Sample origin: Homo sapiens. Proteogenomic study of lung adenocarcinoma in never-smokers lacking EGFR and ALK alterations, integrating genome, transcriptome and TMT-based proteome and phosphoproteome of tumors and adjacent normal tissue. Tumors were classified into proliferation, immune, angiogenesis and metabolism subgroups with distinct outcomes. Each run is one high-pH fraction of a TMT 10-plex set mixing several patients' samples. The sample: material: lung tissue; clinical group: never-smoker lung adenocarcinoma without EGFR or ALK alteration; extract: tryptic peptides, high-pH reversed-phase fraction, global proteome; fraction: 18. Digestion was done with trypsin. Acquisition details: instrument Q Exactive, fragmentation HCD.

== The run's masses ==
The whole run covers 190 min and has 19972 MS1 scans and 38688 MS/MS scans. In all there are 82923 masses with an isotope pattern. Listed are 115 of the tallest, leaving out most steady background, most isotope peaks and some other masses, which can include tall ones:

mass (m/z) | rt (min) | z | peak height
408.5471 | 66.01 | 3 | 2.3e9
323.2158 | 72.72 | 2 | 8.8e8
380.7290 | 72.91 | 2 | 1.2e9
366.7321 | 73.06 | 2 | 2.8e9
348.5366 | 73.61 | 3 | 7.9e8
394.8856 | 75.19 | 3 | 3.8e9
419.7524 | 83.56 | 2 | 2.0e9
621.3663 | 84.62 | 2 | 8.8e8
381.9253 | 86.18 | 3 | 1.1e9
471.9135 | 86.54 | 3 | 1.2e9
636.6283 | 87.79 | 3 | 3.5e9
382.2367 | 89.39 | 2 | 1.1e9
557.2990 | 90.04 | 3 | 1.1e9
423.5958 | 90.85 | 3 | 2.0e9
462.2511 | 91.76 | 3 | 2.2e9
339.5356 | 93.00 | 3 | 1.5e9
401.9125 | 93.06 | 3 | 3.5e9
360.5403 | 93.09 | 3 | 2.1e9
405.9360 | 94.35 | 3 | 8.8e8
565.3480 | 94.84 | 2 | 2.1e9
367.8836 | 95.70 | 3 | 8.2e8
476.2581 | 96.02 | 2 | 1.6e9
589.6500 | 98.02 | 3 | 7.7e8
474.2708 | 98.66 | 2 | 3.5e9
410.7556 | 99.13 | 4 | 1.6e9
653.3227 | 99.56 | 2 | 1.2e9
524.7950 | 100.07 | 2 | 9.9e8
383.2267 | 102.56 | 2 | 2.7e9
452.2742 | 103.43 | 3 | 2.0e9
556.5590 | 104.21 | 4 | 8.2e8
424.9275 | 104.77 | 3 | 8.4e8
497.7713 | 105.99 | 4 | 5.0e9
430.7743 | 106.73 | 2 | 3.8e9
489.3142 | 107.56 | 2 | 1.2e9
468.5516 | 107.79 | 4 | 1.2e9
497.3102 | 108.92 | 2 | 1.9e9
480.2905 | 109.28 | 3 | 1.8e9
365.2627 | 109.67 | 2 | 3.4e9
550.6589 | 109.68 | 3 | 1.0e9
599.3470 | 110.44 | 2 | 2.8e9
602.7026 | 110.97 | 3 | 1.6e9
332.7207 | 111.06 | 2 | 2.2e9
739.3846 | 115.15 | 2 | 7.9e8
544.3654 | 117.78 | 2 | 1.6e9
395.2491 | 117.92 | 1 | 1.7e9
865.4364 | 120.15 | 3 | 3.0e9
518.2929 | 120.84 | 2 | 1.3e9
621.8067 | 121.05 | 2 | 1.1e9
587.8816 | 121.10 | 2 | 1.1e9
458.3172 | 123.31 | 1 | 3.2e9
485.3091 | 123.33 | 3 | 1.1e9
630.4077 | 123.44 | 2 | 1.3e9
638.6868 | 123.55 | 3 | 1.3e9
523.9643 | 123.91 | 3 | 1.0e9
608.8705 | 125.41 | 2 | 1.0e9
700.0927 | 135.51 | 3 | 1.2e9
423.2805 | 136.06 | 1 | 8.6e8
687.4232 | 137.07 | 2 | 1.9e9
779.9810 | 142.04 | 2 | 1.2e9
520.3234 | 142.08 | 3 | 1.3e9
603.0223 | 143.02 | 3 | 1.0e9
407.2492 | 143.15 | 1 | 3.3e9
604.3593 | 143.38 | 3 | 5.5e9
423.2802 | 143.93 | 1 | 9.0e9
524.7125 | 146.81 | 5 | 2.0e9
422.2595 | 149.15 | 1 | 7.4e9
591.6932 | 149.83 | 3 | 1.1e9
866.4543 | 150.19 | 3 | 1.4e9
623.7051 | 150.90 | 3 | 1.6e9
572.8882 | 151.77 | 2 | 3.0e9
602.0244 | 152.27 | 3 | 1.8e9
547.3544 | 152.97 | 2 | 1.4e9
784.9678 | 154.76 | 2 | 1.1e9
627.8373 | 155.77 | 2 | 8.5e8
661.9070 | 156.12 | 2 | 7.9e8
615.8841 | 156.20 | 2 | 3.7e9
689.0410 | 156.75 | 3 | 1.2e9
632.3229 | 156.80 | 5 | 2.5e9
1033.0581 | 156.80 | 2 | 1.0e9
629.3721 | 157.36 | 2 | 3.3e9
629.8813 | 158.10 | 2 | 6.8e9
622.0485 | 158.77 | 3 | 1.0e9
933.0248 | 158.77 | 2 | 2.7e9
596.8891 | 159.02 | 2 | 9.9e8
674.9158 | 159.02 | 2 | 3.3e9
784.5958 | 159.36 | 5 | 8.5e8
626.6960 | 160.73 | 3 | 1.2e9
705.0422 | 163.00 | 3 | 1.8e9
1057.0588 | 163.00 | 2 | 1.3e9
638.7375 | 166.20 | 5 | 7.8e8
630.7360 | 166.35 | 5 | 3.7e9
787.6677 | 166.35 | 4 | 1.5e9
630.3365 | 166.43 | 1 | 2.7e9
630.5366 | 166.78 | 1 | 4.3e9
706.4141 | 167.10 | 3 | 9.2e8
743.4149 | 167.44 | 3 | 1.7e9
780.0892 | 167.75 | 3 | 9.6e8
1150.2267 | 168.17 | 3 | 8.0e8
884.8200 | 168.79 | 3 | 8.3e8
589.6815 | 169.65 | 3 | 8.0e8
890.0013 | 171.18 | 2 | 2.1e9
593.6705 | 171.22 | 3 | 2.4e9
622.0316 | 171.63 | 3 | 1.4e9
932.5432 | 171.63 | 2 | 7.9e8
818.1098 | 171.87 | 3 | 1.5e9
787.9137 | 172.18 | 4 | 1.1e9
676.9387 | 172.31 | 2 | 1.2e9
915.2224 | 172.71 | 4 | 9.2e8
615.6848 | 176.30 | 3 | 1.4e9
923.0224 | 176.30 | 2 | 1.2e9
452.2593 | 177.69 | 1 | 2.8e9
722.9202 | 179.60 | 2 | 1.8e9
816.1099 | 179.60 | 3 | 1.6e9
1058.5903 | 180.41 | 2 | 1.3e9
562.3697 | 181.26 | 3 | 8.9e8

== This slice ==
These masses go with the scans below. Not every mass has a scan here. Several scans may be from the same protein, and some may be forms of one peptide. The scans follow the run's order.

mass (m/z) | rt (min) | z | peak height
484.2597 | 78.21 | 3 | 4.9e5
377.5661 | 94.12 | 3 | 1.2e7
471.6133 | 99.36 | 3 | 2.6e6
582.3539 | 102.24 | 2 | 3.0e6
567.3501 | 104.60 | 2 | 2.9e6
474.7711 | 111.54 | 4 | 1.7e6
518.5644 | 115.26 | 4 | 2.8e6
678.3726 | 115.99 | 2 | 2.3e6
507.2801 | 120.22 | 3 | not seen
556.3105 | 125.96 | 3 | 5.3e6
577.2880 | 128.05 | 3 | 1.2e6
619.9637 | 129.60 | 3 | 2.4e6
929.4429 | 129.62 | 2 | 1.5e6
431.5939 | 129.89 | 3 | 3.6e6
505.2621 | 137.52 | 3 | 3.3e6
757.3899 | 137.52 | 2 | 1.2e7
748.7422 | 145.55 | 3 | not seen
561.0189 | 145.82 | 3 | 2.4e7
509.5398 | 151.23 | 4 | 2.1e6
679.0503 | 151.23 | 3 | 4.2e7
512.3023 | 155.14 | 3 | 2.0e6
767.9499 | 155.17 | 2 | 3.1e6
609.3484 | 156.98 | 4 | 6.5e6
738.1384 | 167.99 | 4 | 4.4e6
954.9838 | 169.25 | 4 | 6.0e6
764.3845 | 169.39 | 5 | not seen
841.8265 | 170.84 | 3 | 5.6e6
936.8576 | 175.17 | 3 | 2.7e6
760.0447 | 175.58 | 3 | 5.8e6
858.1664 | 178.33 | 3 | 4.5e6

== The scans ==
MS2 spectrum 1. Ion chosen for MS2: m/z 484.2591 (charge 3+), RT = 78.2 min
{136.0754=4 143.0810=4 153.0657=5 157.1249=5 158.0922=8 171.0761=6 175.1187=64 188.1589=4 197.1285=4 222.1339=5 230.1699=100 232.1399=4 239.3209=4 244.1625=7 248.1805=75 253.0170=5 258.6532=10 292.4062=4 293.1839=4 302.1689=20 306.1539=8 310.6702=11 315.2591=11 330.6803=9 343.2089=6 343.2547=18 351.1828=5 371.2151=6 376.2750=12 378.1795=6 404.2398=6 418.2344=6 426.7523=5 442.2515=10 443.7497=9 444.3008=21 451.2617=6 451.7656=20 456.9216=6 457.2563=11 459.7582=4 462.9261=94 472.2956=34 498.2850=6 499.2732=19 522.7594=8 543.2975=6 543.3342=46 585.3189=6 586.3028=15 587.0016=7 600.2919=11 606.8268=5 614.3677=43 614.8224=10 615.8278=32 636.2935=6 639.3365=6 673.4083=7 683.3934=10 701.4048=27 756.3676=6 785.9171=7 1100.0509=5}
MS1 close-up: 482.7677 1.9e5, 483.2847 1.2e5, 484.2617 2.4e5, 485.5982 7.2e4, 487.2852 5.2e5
Identified fragments: y1-NH3 (158.0922), y1 (175.1187), cleaved tag (230.1699), y5++ (258.6532), y6++ (302.1689), a1 (315.2591), b1 (343.2547), y3-NH3 (371.2151), y4-NH3 (442.2515), a2 (444.3008), precursor-CH4SO+++ (462.9261), b2 (472.2956), y5-NH3 (499.2732), b3 (543.3342), y6-H2O (585.3189), y6-NH3 (586.3028), b4 (614.3677), a5 (673.4083), b5-H2O (683.3934), b5 (701.4048)
Rank 1: [+229.1629]-IEAASM[+15.9949]SGAGRR
Certainty: 99%
From: Prolow-density lipoprotein receptor-related protein 1 (LRP1, Q07954)

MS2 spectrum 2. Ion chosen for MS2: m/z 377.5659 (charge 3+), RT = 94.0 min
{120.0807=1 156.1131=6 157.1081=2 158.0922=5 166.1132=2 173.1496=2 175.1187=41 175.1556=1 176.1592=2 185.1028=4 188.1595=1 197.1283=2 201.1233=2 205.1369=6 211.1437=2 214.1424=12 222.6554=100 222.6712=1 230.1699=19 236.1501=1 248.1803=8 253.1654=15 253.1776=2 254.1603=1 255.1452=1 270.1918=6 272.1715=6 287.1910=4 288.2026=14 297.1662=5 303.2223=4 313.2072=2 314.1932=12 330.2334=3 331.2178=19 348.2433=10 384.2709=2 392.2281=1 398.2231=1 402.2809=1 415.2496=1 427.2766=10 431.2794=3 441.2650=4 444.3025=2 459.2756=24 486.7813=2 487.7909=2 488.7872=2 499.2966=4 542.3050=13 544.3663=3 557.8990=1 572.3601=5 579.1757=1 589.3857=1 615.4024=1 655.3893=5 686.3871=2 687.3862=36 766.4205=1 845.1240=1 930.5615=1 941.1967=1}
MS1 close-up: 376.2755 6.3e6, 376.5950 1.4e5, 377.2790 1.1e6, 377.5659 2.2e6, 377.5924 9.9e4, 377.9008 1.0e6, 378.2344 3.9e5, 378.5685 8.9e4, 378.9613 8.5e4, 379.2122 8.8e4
Identified fragments: y1-H2O (157.1081), y1-NH3 (158.0922), y2++ (166.1132), y1 (175.1187), y3-NH3++ (214.1424), y3++ (222.6554), cleaved tag (230.1699), LR internal (270.1918), a1 (303.2223), y2-H2O (313.2072), y2-NH3 (314.1932), b1 (331.2178), y6-NH3++ (392.2281), y3-NH3 (427.2766), a2 (431.2794), b2-H2O (441.2650), y3 (444.3025), b2 (459.2756), y4-NH3 (542.3050), a3 (544.3663), b3 (572.3601), y5-NH3 (655.3893), b4 (687.3862)
Rank 1: [+229.1629]-TQLDLRR
Certainty: 95%
From: Phospholipid transfer protein (PLTP, P55058)

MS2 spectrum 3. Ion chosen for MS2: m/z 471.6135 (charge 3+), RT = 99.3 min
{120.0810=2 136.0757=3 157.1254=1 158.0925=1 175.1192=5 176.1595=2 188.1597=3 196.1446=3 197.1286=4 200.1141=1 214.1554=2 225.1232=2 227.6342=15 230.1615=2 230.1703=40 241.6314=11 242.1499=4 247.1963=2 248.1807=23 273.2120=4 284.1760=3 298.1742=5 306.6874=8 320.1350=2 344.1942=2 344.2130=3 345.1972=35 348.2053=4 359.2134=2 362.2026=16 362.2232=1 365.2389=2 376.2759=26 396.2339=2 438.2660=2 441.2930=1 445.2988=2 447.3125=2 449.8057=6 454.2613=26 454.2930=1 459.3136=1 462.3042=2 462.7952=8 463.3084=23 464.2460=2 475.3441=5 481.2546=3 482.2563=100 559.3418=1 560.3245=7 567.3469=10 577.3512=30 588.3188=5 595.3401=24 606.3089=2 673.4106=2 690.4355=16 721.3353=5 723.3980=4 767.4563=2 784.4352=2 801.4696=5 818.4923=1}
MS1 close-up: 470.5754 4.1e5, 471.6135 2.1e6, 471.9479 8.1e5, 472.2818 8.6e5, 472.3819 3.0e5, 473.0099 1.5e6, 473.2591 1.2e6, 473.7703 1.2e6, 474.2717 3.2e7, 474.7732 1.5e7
Identified fragments: IQ-CO internal (214.1554), cleaved tag (230.1703), b2++ (241.6314), IQ internal (242.1499), b3++ (298.1742), b1 (345.1972), b4++ (362.2026), y1 (376.2759), y2-H2O (445.2988), a2 (454.2613), y2 (463.3084), b2-H2O (464.2460), b2 (482.2563), y3-H2O (559.3418), y3-NH3 (560.3245), a3 (567.3469), y3 (577.3512), b3 (595.3401), y4-NH3 (673.4106), y4 (690.4355), b4 (723.3980), y5-NH3 (801.4696), y5 (818.4923)
Rank 1: [+229.1629]-DHIQLNSK[+229.1629]
Certainty: 99%
From: Ras-related protein Rab-43 (RAB43, Q86YS6)

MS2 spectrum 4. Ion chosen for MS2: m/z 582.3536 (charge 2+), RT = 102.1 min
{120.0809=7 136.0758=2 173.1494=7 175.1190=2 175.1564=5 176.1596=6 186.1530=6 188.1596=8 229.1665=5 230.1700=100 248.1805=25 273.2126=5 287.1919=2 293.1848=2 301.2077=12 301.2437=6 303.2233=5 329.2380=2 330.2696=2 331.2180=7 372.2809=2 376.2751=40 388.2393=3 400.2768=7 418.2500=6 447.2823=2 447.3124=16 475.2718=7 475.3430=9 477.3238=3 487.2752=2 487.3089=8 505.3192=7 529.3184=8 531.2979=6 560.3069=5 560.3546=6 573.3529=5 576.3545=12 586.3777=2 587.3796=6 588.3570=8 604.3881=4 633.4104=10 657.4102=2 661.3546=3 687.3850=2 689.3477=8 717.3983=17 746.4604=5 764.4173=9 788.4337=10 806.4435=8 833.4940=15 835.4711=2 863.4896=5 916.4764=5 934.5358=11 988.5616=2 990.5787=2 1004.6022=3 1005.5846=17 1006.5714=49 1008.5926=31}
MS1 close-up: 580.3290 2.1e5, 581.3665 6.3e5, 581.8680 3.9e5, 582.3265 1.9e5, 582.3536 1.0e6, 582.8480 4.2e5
Identified fragments: cleaved tag (230.1700), a1 (303.2233), b1 (331.2180), y1 (376.2751), b2 (418.2500), y2 (447.3124), b3 (475.2718), precursor-H2O++ (573.3529), y3 (576.3545), b4 (588.3570), b5 (717.3983), y5 (746.4604), b6 (788.4337), y6 (833.4940)
Rank 1: [+229.1629]-TSGLEAK[+229.1629]
Certainty: 99%
From: Ran-binding protein 6 (RANBP6, O60518)

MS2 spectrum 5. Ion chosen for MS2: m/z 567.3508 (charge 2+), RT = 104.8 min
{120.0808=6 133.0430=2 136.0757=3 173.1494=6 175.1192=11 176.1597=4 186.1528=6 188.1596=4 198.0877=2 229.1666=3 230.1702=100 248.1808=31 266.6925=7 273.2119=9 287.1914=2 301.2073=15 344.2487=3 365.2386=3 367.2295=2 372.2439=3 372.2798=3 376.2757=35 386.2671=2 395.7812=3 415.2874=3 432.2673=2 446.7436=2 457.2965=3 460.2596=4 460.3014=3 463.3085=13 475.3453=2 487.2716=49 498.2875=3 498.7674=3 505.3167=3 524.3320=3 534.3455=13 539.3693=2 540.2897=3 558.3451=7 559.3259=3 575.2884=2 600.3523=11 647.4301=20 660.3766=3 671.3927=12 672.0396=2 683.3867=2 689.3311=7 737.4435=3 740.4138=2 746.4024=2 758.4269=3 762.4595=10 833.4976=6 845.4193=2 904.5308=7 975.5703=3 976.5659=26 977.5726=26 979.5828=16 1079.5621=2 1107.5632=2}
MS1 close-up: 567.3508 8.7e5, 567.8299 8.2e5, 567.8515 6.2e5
Identified fragments: cleaved tag (230.1702), a1 (273.2119), b1 (301.2073), a2 (344.2487), b2 (372.2439), y1 (376.2757), y2 (463.3085), b3 (487.2716), y3 (534.3455), precursor-H2O++ (558.3451), b4 (600.3523), y4 (647.4301), b5 (671.3927), b6-H2O (740.4138), b6 (758.4269), y5 (762.4595), y6 (833.4976)
Rank 1: [+229.1629]-AADIASK[+229.1629]
Certainty: 99%
From: Probable bifunctional dTTP/UTP pyrophosphatase/methyltransferase protein (ASMTL, O95671)

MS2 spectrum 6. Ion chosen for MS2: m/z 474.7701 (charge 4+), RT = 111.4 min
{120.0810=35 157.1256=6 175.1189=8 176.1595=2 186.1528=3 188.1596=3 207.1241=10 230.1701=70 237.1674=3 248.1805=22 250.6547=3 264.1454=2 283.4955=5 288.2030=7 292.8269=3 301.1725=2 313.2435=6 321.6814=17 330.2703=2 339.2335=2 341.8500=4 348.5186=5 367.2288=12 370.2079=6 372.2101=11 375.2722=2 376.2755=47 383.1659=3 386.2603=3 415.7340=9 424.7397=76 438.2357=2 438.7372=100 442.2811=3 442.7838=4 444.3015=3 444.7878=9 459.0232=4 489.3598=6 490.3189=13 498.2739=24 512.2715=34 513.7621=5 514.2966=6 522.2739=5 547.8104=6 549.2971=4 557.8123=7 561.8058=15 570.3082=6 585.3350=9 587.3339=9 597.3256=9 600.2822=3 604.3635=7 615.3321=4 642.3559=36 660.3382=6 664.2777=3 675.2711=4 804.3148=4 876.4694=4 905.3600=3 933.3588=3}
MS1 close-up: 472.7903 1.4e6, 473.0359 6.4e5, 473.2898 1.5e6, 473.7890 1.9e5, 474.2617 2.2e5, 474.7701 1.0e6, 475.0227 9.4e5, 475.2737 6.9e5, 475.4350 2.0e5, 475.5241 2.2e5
Identified fragments: F immonium (120.0810), cleaved tag (230.1701), b6+++ (292.8269), b4++ (321.6814), a1 (339.2335), b7+++ (341.8500), b1 (367.2288), b5++ (370.2079), y1 (376.2755), b6++ (438.7372), y2 (490.3189), b7++ (512.2715), b2 (514.2966), b8++ (561.8058), b3 (585.3350), y3-NH3 (587.3339), b9++ (597.3256), y3 (604.3635), b4 (642.3559), b6 (876.4694)
Rank 1: [+229.1629]-HFAGPHFVAVNNK[+229.1629]
Certainty: 99%
From: Tripartite motif-containing protein 3 (TRIM3, O75382)

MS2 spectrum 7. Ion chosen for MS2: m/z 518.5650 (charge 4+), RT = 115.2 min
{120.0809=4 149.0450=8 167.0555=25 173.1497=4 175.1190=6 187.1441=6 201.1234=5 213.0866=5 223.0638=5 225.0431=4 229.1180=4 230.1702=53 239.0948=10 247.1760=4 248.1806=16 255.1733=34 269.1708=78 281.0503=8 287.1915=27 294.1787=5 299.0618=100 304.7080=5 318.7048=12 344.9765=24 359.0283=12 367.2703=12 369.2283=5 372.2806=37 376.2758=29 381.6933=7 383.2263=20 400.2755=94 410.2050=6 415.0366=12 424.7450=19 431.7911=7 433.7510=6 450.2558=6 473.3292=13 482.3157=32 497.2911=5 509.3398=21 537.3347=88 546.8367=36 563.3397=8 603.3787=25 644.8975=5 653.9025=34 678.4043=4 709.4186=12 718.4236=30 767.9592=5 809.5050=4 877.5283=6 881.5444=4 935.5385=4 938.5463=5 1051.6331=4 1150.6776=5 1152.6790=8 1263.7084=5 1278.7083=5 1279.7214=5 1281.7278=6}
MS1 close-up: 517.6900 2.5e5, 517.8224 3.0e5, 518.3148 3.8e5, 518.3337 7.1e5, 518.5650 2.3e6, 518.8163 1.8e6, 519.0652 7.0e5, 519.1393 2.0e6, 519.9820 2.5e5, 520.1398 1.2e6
Identified fragments: VE-CO internal (201.1234), VE internal (229.1180), cleaved tag (230.1702), b3++ (269.1708), b1 (287.1915), b4++ (318.7048), y2++ (367.2703), a2 (372.2806), y1 (376.2758), b5++ (383.2263), b2 (400.2755), b6-H2O++ (424.7450), y3++ (431.7911), b6++ (433.7510), y4++ (482.3157), a3 (509.3398), b3 (537.3347), y5++ (546.8367), y6++ (603.3787), y7-H2O++ (644.8975), y7++ (653.9025), y8-H2O++ (709.4186), y8++ (718.4236), y9++ (767.9592)
Rank 1: [+229.1629]-GIHVETLETEK[+229.1629]K[+229.1629]
Certainty: 99%
From: Poly(A)-specific ribonuclease PARN (PARN, O95453)

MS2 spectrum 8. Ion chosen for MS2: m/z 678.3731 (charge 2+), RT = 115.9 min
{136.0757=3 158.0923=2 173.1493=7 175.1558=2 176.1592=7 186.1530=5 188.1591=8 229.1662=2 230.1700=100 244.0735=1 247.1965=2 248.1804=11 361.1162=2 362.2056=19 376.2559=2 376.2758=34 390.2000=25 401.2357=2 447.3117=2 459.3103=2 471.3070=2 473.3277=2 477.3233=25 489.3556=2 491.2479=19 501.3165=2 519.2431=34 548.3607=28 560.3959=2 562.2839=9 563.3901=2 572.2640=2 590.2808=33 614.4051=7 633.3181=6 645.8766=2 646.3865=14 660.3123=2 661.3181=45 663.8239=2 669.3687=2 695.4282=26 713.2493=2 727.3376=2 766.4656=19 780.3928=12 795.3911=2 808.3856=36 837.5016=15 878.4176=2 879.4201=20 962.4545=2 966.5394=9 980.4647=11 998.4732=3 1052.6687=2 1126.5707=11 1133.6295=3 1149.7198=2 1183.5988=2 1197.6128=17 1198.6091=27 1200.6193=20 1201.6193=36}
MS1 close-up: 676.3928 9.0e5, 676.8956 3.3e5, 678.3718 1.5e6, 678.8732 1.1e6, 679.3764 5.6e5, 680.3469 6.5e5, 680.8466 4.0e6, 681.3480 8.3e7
Identified fragments: cleaved tag (230.1700), a1 (362.2056), y1 (376.2758), b1 (390.2000), y2-H2O (459.3103), y2 (477.3233), a2 (491.2479), b2 (519.2431), y3 (548.3607), a3 (562.2839), b3-H2O (572.2640), b3 (590.2808), a4 (633.3181), b4 (661.3181), precursor-H2O++ (669.3687), y4 (695.4282), y5 (766.4656), a5 (780.3928), b5 (808.3856), y6 (837.5016), b6 (879.4201), b7-H2O (962.4545), y7 (966.5394), b7 (980.4647)
Rank 1: [+229.1629]-C[+57.0215]EAAFATK[+229.1629]
Certainty: 99%
From: Myc-associated zinc finger protein (MAZ, P56270)

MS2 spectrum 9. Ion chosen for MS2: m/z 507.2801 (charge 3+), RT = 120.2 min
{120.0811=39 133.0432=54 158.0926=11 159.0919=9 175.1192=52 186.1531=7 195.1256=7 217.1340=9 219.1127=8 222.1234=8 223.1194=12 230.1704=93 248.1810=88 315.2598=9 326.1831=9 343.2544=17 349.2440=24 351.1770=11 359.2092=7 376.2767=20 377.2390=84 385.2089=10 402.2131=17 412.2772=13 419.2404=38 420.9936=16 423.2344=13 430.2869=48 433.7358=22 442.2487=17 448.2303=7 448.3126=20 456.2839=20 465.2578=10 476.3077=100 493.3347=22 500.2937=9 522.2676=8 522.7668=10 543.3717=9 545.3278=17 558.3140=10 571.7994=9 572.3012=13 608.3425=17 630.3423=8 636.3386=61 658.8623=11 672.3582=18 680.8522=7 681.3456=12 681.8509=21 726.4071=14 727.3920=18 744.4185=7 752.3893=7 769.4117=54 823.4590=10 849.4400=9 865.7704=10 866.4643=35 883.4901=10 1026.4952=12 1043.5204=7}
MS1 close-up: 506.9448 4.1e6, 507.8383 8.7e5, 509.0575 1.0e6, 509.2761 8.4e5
Identified fragments: F immonium (120.0811), C(cam) immonium (133.0432), y1-NH3 (158.0926), y1 (175.1192), cleaved tag (230.1704), a1 (349.2440), b1 (377.2390), y6-NH3++ (385.2089), y3-NH3 (402.2131), y3 (419.2404), y7-NH3++ (433.7358), y7++ (442.2487), a2 (448.3126), PPNR internal (465.2578), b2 (476.3077), y8++ (522.2676), y8++ isotope (522.7668), y4-NH3 (558.3140), y9++ (571.7994), y9++ isotope (572.3012), a3 (608.3425), b3 (636.3386), y5-NH3 (672.3582), y6-NH3 (769.4117), y7-NH3 (866.4643), y7 (883.4901), y8-NH3 (1026.4952), y8 (1043.5204)
Rank 1: [+229.1629]-FVC[+57.0215]PPNRPFR picked at isotope +1
Certainty: 99%
From: Prolow-density lipoprotein receptor-related protein 1 (LRP1, Q07954)

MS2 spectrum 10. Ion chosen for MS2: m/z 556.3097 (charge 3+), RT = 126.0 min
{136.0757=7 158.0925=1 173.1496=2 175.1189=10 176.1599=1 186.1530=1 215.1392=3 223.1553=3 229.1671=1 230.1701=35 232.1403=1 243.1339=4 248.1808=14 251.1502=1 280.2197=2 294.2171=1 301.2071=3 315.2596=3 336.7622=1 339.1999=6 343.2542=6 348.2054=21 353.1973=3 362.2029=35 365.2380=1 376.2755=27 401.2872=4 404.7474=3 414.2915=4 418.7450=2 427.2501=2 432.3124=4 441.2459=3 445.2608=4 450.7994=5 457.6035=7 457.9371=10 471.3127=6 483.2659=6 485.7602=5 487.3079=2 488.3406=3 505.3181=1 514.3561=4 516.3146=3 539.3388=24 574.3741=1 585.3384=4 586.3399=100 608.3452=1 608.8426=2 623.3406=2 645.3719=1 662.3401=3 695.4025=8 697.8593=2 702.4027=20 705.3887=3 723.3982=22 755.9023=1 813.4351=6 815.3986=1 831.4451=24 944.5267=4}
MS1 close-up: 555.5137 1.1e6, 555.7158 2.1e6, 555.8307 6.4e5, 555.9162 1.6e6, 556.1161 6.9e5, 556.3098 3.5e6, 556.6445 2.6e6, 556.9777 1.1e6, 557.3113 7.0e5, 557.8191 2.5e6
Identified fragments: Y immonium (136.0757), IE-CO internal (215.1392), HI-CO internal (223.1553), cleaved tag (230.1701), IE internal (243.1339), HI internal (251.1502), a1 (315.2596), b1 (343.2542), b5-H2O++ (353.1973), b5++ (362.2029), y1 (376.2755), b2 (414.2915), b6++ (418.7450), b3 (471.3127), b7++ (483.2659), y2 (539.3388), b4 (586.3399), a5 (695.4025), y3 (702.4027), b5-H2O (705.3887), b5 (723.3982), y4-H2O (813.4351), y4 (831.4451), y5 (944.5267)
Rank 1: [+229.1629]-LAGDHIEYYK[+229.1629]
Certainty: 99%
From: Mitochondrial inner membrane protein OXA1L (OXA1L, Q15070)

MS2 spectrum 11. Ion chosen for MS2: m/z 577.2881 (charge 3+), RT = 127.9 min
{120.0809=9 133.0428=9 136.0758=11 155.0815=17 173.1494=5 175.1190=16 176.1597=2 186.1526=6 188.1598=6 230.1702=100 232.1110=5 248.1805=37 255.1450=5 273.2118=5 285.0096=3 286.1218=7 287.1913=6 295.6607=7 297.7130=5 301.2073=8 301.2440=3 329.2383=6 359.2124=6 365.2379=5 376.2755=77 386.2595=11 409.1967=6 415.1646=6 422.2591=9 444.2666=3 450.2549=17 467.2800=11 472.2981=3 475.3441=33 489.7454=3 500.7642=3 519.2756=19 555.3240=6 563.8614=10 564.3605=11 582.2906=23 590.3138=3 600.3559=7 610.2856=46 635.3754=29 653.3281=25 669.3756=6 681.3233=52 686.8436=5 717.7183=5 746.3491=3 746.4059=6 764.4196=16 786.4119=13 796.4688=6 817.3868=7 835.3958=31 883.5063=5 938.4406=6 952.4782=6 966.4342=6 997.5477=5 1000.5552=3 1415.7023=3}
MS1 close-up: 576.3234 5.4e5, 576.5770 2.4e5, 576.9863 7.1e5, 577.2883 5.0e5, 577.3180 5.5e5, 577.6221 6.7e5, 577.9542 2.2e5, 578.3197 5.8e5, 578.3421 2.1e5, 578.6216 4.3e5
Identified fragments: C(cam) immonium (133.0428), Y immonium (136.0758), PG internal (155.0815), cleaved tag (230.1702), PGM internal (286.1218), b1 (287.1913), y1 (376.2755), PGME internal (415.1646), a2 (422.2591), b2 (450.2549), y2 (475.3441), a3 (582.2906), b3 (610.2856), y3 (635.3754), a4 (653.3281), b4 (681.3233), y4-H2O (746.4059), y4 (764.4196), b6-H2O (817.3868), b6 (835.3958), a7 (938.4406), y6 (952.4782), b7 (966.4342)
Rank 1: [+229.1629]-GYC[+57.0215]APGMEC[+57.0215]VK[+229.1629]
Certainty: 99%
From: Insulin-like growth factor-binding protein 7 (IGFBP7, Q16270)

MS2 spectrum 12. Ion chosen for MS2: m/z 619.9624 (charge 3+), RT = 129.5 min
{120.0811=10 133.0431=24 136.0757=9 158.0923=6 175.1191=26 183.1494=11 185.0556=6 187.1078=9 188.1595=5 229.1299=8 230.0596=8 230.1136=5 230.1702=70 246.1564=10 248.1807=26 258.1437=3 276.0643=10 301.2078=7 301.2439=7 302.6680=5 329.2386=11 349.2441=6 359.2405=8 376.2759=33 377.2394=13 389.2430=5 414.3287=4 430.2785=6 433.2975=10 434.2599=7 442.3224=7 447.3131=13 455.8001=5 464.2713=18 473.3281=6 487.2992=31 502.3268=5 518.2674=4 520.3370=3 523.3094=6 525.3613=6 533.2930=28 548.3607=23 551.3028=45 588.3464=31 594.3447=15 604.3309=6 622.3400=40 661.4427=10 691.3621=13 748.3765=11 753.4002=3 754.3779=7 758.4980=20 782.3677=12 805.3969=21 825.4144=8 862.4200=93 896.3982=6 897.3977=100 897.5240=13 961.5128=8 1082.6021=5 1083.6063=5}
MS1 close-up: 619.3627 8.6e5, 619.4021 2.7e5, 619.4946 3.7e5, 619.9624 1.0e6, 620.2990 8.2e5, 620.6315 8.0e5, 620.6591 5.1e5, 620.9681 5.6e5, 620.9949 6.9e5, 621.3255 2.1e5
Identified fragments: F immonium (120.0811), C(cam) immonium (133.0431), y1-NH3 (158.0923), y1 (175.1191), y2-NH3 (229.1299), TGA internal (230.1136), cleaved tag (230.1702), y2 (246.1564), C[+57.0215]D internal (276.0643), a1 (349.2441), y3 (359.2405), b1 (377.2394), y4 (430.2785), b2 (464.2713), y5 (487.2992), a3 (523.3094), b3-H2O (533.2930), b3 (551.3028), y6 (588.3464), a4 (594.3447), b4-H2O (604.3309), b4 (622.3400), y7 (748.3765), a5 (754.3779), b5 (782.3677), y8 (805.3969), y9 (862.4200), b6 (897.3977)
Rank 1: [+229.1629]-FSSAC[+57.0215]DVGGC[+57.0215]TGALAR
Certainty: 99%
From: Probable bifunctional dTTP/UTP pyrophosphatase/methyltransferase protein (ASMTL, O95671)

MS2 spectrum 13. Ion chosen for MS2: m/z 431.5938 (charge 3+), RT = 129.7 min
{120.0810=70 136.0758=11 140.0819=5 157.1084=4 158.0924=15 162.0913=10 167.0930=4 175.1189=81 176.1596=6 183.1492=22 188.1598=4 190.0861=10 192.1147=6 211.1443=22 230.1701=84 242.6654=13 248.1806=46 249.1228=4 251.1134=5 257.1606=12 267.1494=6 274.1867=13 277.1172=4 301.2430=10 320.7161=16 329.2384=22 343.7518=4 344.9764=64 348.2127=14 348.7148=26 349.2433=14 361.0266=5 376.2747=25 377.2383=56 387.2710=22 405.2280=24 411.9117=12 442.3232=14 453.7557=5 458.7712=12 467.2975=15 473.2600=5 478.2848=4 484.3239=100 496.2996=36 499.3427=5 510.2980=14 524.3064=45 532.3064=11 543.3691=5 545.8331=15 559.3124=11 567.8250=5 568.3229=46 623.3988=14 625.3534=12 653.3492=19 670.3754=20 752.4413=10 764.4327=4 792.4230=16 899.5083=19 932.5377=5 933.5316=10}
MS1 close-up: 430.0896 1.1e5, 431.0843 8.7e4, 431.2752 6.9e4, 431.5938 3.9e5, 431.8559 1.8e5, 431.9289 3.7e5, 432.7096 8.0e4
Identified fragments: F immonium (120.0810), y1-H2O (157.1084), y1-NH3 (158.0924), y1 (175.1189), PL-CO internal (183.1492), PL internal (211.1443), cleaved tag (230.1701), y4++ (242.6654), FE-CO internal (249.1228), y2-NH3 (257.1606), y2 (274.1867), FE internal (277.1172), y5++ (320.7161), a1 (349.2433), b1 (377.2383), y3 (387.2710), b4++ (405.2280), b5++ (453.7557), y7++ (458.7712), y4-NH3 (467.2975), y4 (484.3239), b6++ (510.2980), b2 (524.3064), y5-NH3 (623.3988), a3 (625.3534), b3 (653.3492), y6-NH3 (752.4413), b4-NH3 (792.4230), y7-NH3 (899.5083)
Rank 1: [+229.1629]-FFERPLVR
Certainty: 99%
From: Aldo-keto reductase family 1 member B10 (AKR1B10, O60218) (or a close relative)

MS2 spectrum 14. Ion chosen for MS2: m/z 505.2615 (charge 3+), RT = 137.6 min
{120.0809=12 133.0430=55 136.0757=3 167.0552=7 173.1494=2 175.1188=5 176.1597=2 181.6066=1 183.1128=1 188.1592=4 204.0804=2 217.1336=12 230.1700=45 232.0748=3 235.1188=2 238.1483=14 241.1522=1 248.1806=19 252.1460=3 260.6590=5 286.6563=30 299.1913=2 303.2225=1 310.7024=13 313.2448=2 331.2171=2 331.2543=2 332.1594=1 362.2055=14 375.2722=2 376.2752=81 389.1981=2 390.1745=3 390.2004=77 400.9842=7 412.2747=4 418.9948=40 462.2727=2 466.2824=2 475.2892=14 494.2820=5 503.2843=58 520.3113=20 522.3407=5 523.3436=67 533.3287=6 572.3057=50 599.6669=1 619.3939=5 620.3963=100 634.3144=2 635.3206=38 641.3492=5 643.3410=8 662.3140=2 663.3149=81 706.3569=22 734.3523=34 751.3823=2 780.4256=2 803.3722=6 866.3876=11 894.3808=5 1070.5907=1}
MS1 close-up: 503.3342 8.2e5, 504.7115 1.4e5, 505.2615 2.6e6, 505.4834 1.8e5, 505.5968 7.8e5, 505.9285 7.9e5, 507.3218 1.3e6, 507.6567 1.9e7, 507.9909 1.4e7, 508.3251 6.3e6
Identified fragments: F immonium (120.0809), C(cam) immonium (133.0430), C[+57.0215]A-CO internal (204.0804), cleaved tag (230.1700), C[+57.0215]A internal (232.0748), y3++ (310.7024), a1 (362.2055), y1 (376.2752), b1 (390.2004), a2 (475.2892), b2 (503.2843), y2 (523.3436), y3 (620.3963), a3 (635.3206), b3 (663.3149), a4 (706.3569), b4 (734.3523), y4 (780.4256), a5 (866.3876), b5 (894.3808)
Rank 1: [+229.1629]-C[+57.0215]LC[+57.0215]AC[+57.0215]PFK[+229.1629]
Certainty: 99%
From: Complement component C9 (C9, P02748)

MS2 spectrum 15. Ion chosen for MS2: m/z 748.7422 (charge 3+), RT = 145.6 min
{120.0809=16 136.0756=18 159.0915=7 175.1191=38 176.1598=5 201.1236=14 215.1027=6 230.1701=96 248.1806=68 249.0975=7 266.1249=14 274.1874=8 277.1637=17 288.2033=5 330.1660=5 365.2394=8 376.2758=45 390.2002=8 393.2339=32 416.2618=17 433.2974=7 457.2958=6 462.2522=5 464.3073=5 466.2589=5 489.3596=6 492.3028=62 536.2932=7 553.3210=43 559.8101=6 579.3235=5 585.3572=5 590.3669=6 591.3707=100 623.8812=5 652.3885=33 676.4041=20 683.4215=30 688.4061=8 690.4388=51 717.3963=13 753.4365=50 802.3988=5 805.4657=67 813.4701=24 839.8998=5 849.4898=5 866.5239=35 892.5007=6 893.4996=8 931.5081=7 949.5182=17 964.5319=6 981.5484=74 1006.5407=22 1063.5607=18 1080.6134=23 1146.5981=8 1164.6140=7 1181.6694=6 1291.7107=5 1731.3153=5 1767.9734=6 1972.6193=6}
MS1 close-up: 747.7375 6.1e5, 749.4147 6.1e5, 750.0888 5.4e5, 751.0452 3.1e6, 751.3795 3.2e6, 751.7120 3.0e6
Identified fragments: Y immonium (136.0756), y1 (175.1191), TV internal (201.1236), VD internal (215.1027), cleaved tag (230.1701), HQ internal (266.1249), y4++ (277.1637), y2 (288.2033), DLT internal (330.1660), a1 (365.2394), b1 (393.2339), y3 (416.2618), a2 (464.3073), b2 (492.3028), y4-NH3 (536.2932), y4 (553.3210), b3 (591.3707), y5 (652.3885), b4 (690.4388), y6 (753.4365), b5 (805.4657), y7-NH3 (849.4898), y7 (866.5239), b6 (892.5007), b7-H2O (931.5081), b7 (949.5182), y8 (981.5484), b8 (1006.5407), b9 (1063.5607), y9 (1080.6134), b10-H2O (1146.5981), b10 (1164.6140), y10 (1181.6694)
Rank 1: [+229.1629]-YVVVDSGGGTVDLTVHQIR
Certainty: 99%
From: Heat shock 70 kDa protein 12A (HSPA12A, O43301)

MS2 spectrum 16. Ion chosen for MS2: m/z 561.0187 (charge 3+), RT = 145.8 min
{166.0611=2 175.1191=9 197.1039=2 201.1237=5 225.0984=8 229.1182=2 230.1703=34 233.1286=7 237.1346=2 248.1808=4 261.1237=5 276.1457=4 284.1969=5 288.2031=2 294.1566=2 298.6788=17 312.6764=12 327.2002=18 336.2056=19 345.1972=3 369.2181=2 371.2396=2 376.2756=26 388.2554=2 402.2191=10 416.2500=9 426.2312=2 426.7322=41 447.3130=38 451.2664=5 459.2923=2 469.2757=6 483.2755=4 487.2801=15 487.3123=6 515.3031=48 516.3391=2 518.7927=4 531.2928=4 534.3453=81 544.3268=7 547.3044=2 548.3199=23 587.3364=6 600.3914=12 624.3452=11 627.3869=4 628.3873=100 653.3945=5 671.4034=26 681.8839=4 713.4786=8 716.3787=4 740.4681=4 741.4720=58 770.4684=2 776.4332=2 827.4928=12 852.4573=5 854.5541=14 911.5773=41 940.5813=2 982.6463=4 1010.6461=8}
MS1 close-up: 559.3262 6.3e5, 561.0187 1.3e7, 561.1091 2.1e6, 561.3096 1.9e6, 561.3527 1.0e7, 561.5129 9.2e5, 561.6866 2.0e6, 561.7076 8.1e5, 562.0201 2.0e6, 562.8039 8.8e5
Identified fragments: HS-CO internal (197.1039), HS internal (225.0984), cleaved tag (230.1703), VH internal (237.1346), GLL internal (284.1969), GVH internal (294.1566), y4-H2O++ (327.2002), y4++ (336.2056), b1 (345.1972), y1 (376.2756), b2 (402.2191), y2 (447.3130), a3 (487.3123), b3 (515.3031), y3-H2O (516.3391), y3 (534.3453), a4 (600.3914), b4 (628.3873), b11++ (653.3945), y4 (671.4034), a5 (713.4786), b5 (741.4720), y5 (770.4684), y6 (827.4928), b6 (854.5541), b7 (911.5773), y7 (940.5813), a8 (982.6463), b8 (1010.6461)
Rank 1: [+229.1629]-DGLLIIGVHSAK[+229.1629]
Certainty: 99%
From: NHL repeat-containing protein 2 (NHLRC2, Q8NBF2)

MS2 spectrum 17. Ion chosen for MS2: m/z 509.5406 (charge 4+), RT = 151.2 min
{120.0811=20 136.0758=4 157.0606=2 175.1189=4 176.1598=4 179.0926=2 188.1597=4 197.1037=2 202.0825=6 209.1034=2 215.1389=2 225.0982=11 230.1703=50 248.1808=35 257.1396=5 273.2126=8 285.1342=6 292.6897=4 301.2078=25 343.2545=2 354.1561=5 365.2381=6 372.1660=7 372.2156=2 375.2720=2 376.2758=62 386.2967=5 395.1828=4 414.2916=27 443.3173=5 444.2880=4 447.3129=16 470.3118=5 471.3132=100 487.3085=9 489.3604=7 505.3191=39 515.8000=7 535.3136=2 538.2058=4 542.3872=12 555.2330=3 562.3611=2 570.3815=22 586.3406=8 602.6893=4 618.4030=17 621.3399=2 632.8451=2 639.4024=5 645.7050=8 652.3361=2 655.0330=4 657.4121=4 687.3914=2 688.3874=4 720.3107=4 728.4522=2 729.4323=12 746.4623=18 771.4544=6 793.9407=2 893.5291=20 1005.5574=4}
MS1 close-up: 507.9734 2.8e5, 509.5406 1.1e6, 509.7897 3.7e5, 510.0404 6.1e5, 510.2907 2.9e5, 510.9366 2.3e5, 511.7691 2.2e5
Identified fragments: F immonium (120.0811), SH-CO internal (197.1037), SN internal (202.0825), SH internal (225.0982), cleaved tag (230.1703), HF-CO internal (257.1396), a1 (273.2126), HF internal (285.1342), b1 (301.2078), FSH-H2O internal (354.1561), FSH internal (372.1660), y1 (376.2758), a2 (386.2967), b2 (414.2916), a3 (443.3173), b3 (471.3132), y2-H2O (487.3085), y2 (505.3191), y6++ (515.8000), a4 (542.3872), b4 (570.3815), y3 (618.4030), y8++ (632.8451), b5-H2O (639.4024), b5 (657.4121), y4-H2O (728.4522), y4-NH3 (729.4323), y4 (746.4623), b6 (771.4544), y5 (893.5291), b8 (1005.5574)
Rank 1: [+229.1629]-ALGVSNFSHFQIEK[+229.1629]
Certainty: 99%
From: Aldo-keto reductase family 1 member B10 (AKR1B10, O60218)

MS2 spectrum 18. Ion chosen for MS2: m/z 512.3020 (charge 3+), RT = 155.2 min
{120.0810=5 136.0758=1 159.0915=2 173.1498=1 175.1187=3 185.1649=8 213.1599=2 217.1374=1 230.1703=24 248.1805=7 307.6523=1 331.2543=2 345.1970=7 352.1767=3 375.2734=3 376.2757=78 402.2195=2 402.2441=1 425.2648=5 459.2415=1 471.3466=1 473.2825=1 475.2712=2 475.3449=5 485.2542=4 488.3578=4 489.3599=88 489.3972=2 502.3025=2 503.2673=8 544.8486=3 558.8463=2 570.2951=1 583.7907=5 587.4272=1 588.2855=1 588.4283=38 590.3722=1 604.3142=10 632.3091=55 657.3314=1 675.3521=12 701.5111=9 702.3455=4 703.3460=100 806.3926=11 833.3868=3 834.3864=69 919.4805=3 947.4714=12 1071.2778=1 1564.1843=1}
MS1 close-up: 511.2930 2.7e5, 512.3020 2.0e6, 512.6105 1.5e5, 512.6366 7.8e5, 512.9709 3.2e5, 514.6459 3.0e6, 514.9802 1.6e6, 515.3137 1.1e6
Identified fragments: LV-CO internal (185.1649), LV internal (213.1599), cleaved tag (230.1703), b1 (345.1970), y1 (376.2757), b2 (402.2195), y2-H2O (471.3466), a3 (475.2712), b3-H2O (485.2542), y2 (489.3599), b3 (503.2673), y3 (588.4283), a4 (604.3142), b4 (632.3091), a5 (675.3521), y4 (701.5111), b5 (703.3460), a6 (806.3926), b6 (834.3864), a7 (919.4805), b7 (947.4714)
Rank 1: [+229.1629]-DGTEAMLVLK[+229.1629]
Certainty: 99%
From: GPI-anchor transamidase component PIGU (PIGU, Q9H490)

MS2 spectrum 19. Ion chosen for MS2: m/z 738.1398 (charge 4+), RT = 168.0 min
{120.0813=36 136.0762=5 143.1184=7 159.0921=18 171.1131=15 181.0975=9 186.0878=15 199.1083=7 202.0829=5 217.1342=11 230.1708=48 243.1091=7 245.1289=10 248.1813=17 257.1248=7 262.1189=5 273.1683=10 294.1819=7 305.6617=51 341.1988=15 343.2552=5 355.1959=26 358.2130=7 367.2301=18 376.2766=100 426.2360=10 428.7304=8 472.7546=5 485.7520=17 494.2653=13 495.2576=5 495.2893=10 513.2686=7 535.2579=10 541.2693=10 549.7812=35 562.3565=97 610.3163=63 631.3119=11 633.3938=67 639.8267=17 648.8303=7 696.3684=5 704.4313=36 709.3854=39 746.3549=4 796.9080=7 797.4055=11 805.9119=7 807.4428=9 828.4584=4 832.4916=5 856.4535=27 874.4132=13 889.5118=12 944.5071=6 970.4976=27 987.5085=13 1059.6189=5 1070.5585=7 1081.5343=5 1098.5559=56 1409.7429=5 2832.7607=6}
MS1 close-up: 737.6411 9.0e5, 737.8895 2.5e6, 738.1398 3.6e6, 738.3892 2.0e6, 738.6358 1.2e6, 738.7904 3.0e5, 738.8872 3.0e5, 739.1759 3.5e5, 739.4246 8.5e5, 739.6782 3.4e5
Identified fragments: F immonium (120.0813), GL-CO internal (143.1184), W immonium (159.0921), GL internal (171.1131), PT-H2O internal (181.0975), GQ internal (186.0878), PT internal (199.1083), NS internal (202.0829), cleaved tag (230.1708), NQ internal (243.1091), GQA internal (257.1248), FN internal (262.1189), y2-NH3++ (273.1683), b3++ (305.6617), b4++ (355.1959), b1 (367.2301), y1 (376.2766), PTLN internal (426.2360), b5++ (428.7304), b6++ (485.7520), b2 (495.2893), PTLNS internal (513.2686), b7-NH3++ (541.2693), b7++ (549.7812), y2 (562.3565), b3 (610.3163), y3 (633.3938), b9-H2O++ (639.8267), b9++ (648.8303), b10-H2O++ (696.3684), y4 (704.4313), b4 (709.3854), b12-H2O++ (796.9080), b12-NH3++ (797.4055), b12++ (805.9119), a5 (828.4584), y5 (832.4916), b5 (856.4535), y6 (889.5118), b6 (970.4976), y8 (1059.6189), a7 (1070.5585), b7-NH3 (1081.5343), b7 (1098.5559), b10 (1409.7429)
Rank 1: [+229.1629]-HQDVFNQPTLNSFMGLGQAAWK[+229.1629] picked at isotope +2
Certainty: 99%
From: Fumarylacetoacetase (FAH, P16930)

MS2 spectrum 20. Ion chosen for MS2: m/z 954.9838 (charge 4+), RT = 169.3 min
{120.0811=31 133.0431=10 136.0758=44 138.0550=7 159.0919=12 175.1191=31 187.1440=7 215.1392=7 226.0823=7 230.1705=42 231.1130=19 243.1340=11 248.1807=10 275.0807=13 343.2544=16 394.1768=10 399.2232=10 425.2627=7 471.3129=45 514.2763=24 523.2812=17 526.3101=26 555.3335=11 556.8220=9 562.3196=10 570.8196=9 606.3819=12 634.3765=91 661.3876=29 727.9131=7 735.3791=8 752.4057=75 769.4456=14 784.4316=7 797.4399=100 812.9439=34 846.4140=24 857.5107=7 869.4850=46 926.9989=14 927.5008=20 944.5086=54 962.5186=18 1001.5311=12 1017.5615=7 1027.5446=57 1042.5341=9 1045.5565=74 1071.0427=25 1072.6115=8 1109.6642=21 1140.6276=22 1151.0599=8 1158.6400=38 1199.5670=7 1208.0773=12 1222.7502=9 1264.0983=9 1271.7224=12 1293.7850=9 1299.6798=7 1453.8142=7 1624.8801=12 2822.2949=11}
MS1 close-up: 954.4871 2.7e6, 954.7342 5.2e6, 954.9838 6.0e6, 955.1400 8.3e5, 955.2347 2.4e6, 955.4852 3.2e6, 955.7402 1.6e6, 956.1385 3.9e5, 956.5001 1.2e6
Identified fragments: F immonium (120.0811), C(cam) immonium (133.0431), Y immonium (136.0758), y1 (175.1191), TL-CO internal (187.1440), TL internal (215.1392), cleaved tag (230.1705), LE internal (243.1340), NC[+57.0215] internal (275.0807), b1 (343.2544), y3 (425.2627), b2 (471.3129), y4 (526.3101), y7++ (555.3335), a3 (606.3819), b3 (634.3765), y6-NH3 (735.3791), y6 (752.4057), a4 (769.4456), y11++ (784.4316), b4 (797.4399), y12++ (812.9439), y13++ (869.4850), y14++ (926.9989), y14++ isotope (927.5008), b5 (944.5086), y15++ (962.5186), a6 (1017.5615), b6-H2O (1027.5446), y16++ (1042.5341), b6 (1045.5565), y17++ (1071.0427), y7 (1109.6642), b7-H2O (1140.6276), y18++ (1151.0599), b7 (1158.6400), y19-NH3++ (1199.5670), y19++ (1208.0773), y8 (1222.7502), y20-NH3++ (1264.0983), b8 (1271.7224), y9 (1293.7850), y10 (1453.8142), y12 (1624.8801)
Rank 1: [+229.1629]-LQYYFTLLENC[+57.0215]GC[+57.0215]ADLGNC[+57.0215]AIK[+229.1629]PETHIR picked at isotope +2
Certainty: 98%
From: NBAS subunit of NRZ tethering complex (NBAS, A2RRP1)

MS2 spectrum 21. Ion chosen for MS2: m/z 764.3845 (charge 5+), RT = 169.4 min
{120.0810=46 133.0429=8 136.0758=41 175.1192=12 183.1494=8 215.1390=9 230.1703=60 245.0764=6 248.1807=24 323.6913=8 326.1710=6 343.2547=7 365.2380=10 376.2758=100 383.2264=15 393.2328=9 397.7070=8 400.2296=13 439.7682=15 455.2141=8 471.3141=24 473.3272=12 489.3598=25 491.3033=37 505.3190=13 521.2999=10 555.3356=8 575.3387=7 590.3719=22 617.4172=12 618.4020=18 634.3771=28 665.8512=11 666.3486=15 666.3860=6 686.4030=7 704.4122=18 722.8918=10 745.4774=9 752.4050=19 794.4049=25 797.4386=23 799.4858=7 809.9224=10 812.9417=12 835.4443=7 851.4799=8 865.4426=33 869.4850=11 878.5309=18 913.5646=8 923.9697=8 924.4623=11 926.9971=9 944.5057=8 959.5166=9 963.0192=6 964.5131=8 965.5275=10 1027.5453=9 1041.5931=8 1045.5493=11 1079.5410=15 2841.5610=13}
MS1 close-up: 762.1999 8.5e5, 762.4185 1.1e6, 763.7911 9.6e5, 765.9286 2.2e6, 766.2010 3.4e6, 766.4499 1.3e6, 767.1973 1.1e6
Identified fragments: F immonium (120.0810), C(cam) immonium (133.0429), Y immonium (136.0758), y1 (175.1192), cleaved tag (230.1703), b1 (343.2547), b2 (471.3141), y7++ (555.3356), b3 (634.3771), y6 (752.4050), b4 (797.4386), y12++ (812.9417), y13++ (869.4850), y22+++ (924.4623), y14++ (926.9971), b5 (944.5057), b6-H2O (1027.5453), b6 (1045.5493)
Rank 1: [+229.1629]-LQYYFTLLEN[+0.9840]C[+57.0215]GC[+57.0215]ADLGNC[+57.0215]AIK[+229.1629]PETHIR picked at isotope +2
Certainty: 80%
Also possible: [+229.1629]-LQYYFTLLENC[+57.0215]GC[+57.0215]ADLGNC[+57.0215]AIK[+229.1629]PETHIR picked at isotope +3, 10%
The 1 Da shift has two readings: isotope or deamidation.
From: NBAS subunit of NRZ tethering complex (NBAS, A2RRP1)

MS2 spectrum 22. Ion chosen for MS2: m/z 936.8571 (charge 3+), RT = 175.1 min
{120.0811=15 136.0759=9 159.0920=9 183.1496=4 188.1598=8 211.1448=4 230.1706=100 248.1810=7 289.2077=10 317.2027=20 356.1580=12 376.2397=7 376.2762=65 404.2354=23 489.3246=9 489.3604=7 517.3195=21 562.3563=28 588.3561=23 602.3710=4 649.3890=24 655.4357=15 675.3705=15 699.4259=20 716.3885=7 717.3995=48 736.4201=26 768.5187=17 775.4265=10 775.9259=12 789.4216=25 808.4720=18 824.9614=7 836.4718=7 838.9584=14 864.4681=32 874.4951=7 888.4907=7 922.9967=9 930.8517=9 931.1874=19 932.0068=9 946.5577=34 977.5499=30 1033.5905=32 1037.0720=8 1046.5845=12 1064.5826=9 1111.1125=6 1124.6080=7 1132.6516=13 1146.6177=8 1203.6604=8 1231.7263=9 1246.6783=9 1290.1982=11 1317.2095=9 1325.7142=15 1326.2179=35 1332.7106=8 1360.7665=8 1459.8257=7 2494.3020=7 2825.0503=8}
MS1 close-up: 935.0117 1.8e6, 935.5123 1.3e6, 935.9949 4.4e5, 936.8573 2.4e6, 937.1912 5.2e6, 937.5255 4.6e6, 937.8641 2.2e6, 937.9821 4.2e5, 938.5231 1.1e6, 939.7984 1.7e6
Identified fragments: F immonium (120.0811), W immonium (159.0920), PL-CO internal (183.1496), PL internal (211.1448), cleaved tag (230.1706), a1 (289.2077), b1 (317.2027), a2 (376.2397), y1 (376.2762), b2 (404.2354), a3 (489.3246), b3 (517.3195), y2 (562.3563), b4 (588.3561), y3 (649.3890), b10++ (675.3705), b11-NH3++ (716.3885), b5 (717.3995), y4 (736.4201), b12++ (789.4216), y12++ (808.4720), a6 (836.4718), b13++ (838.9584), b6 (864.4681), b14++ (888.4907), b15-H2O++ (922.9967), precursor-H2O+++ (930.8517), precursor-NH3+++ (931.1874), b15++ (932.0068), y6 (946.5577), b7 (977.5499), y7 (1033.5905), b17++ (1037.0720), y16++ (1046.5845), b8 (1064.5826), y17++ (1111.1125), y8 (1132.6516), y18++ (1146.6177), y9 (1231.7263), y20++ (1246.6783), b10-NH3 (1332.7106), y10 (1360.7665), y11 (1459.8257)
Rank 1: [+229.1629]-SSLAEFISERVEVVSPLSSWK[+229.1629]
Certainty: 99%
From: GPI-anchor transamidase component PIGU (PIGU, Q9H490)

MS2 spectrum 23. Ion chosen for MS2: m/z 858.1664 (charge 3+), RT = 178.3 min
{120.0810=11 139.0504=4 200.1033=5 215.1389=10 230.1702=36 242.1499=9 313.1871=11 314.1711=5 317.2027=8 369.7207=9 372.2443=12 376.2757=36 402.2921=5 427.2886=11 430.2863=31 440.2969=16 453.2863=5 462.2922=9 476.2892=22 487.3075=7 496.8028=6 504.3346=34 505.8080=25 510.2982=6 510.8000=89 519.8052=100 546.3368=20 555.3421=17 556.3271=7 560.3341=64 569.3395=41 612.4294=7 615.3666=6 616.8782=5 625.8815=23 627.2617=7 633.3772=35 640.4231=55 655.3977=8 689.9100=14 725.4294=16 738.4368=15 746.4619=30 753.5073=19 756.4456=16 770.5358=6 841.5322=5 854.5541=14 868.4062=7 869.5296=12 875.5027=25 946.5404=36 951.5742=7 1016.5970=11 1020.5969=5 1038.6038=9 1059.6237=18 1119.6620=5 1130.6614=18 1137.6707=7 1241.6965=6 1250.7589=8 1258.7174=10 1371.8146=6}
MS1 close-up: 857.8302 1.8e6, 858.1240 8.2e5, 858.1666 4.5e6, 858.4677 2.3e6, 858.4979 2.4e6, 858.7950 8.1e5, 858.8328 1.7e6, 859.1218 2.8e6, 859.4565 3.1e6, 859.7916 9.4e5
Identified fragments: cleaved tag (230.1702), IQA internal (313.1871), LAE internal (314.1711), b1 (317.2027), y1 (376.2757), a2 (402.2921), b2 (430.2863), y2-NH3 (487.3075), y2 (504.3346), a4 (612.4294), y3-H2O (615.3666), y3 (633.3772), b4 (640.4231), y4 (746.4619), b5 (753.5073), y5 (875.5027), y6 (946.5404), b7-CH4SO (951.5742), b8-CH4SO (1038.6038), y7 (1059.6237), y8 (1130.6614), b9-CH4SO (1137.6707), y9-NH3 (1241.6965), b10-CH4SO (1250.7589), y9 (1258.7174), y10 (1371.8146)
Rank 1: [+229.1629]-SLPLLM[+15.9949]DSVIQALAELEQK[+229.1629]
Certainty: 90%
From: N-acetylmuramoyl-L-alanine amidase (PGLYRP2, Q96PD5)

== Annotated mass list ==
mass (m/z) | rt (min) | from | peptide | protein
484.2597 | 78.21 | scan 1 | [+229.1629]-IEAASM[+15.9949]SGAGRR | LRP1
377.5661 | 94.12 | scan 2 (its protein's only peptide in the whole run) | [+229.1629]-TQLDLRR | PLTP (rests on one peptide)
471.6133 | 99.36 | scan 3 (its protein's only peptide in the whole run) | [+229.1629]-DHIQLNSK[+229.1629] | RAB43 (rests on one peptide)
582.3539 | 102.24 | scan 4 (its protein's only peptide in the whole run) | [+229.1629]-TSGLEAK[+229.1629] | RANBP6 (rests on one peptide)
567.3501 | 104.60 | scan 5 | [+229.1629]-AADIASK[+229.1629] | ASMTL
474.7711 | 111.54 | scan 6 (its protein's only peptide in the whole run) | [+229.1629]-HFAGPHFVAVNNK[+229.1629] | TRIM3 (rests on one peptide)
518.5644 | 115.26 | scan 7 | [+229.1629]-GIHVETLETEK[+229.1629]K[+229.1629] | PARN
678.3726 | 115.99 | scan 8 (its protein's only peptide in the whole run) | [+229.1629]-C[+57.0215]EAAFATK[+229.1629] | MAZ (rests on one peptide)
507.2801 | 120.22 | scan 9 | [+229.1629]-FVC[+57.0215]PPNRPFR picked at isotope +1 | LRP1
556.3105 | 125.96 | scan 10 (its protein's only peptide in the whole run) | [+229.1629]-LAGDHIEYYK[+229.1629] | OXA1L (rests on one peptide)
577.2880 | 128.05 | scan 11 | [+229.1629]-GYC[+57.0215]APGMEC[+57.0215]VK[+229.1629] | IGFBP7
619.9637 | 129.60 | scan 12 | [+229.1629]-FSSAC[+57.0215]DVGGC[+57.0215]TGALAR | ASMTL
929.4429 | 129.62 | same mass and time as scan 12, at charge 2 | [+229.1629]-FSSAC[+57.0215]DVGGC[+57.0215]TGALAR | ASMTL
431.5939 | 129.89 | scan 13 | [+229.1629]-FFERPLVR | AKR1B10 (or a close relative)
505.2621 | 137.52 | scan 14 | [+229.1629]-C[+57.0215]LC[+57.0215]AC[+57.0215]PFK[+229.1629] | C9
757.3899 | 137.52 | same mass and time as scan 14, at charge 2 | [+229.1629]-C[+57.0215]LC[+57.0215]AC[+57.0215]PFK[+229.1629] | C9
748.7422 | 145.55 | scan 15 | [+229.1629]-YVVVDSGGGTVDLTVHQIR | HSPA12A
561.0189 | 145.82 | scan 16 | [+229.1629]-DGLLIIGVHSAK[+229.1629] | NHLRC2
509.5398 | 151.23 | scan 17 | [+229.1629]-ALGVSNFSHFQIEK[+229.1629] | AKR1B10
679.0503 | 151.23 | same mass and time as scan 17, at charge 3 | [+229.1629]-ALGVSNFSHFQIEK[+229.1629] | AKR1B10
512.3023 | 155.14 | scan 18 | [+229.1629]-DGTEAMLVLK[+229.1629] | PIGU
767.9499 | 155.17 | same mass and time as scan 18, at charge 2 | [+229.1629]-DGTEAMLVLK[+229.1629] | PIGU
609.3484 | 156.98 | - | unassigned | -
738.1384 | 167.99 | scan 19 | [+229.1629]-HQDVFNQPTLNSFMGLGQAAWK[+229.1629] picked at isotope +2 | FAH
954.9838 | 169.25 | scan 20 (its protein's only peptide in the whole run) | [+229.1629]-LQYYFTLLENC[+57.0215]GC[+57.0215]ADLGNC[+57.0215]AIK[+229.1629]PETHIR picked at isotope +2 | NBAS (rests on one peptide)
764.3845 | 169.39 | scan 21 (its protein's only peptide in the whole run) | [+229.1629]-LQYYFTLLEN[+0.9840]C[+57.0215]GC[+57.0215]ADLGNC[+57.0215]AIK[+229.1629]PETHIR picked at isotope +2 (uncertain) | NBAS (rests on one peptide)
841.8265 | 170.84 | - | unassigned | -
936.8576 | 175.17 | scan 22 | [+229.1629]-SSLAEFISERVEVVSPLSSWK[+229.1629] | PIGU
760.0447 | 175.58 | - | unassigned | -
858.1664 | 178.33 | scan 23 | [+229.1629]-SLPLLM[+15.9949]DSVIQALAELEQK[+229.1629] | PGLYRP2

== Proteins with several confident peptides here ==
- Scans 1 and 9: 2 peptides of Prolow-density lipoprotein receptor-related protein 1 (LRP1, Q07954). These scans cover residues 1413-1424 and 3693-3702 of its 4544 residues.
- Scans 5 and 12: 2 peptides of Probable bifunctional dTTP/UTP pyrophosphatase/methyltransferase protein (ASMTL, O95671). These scans cover residues 321-327 and 452-467 of its 621 residues.
- Scans 13 and 17: 2 peptides of Aldo-keto reductase family 1 member B10 (AKR1B10, O60218). These scans cover residues 83-90 and 156-169 of its 316 residues. 1 of the peptides could also come from a close relative.
- Scans 18 and 22: 2 peptides of GPI-anchor transamidase component PIGU (PIGU, Q9H490). These scans cover residues 22-42 and 426-435 of its 435 residues.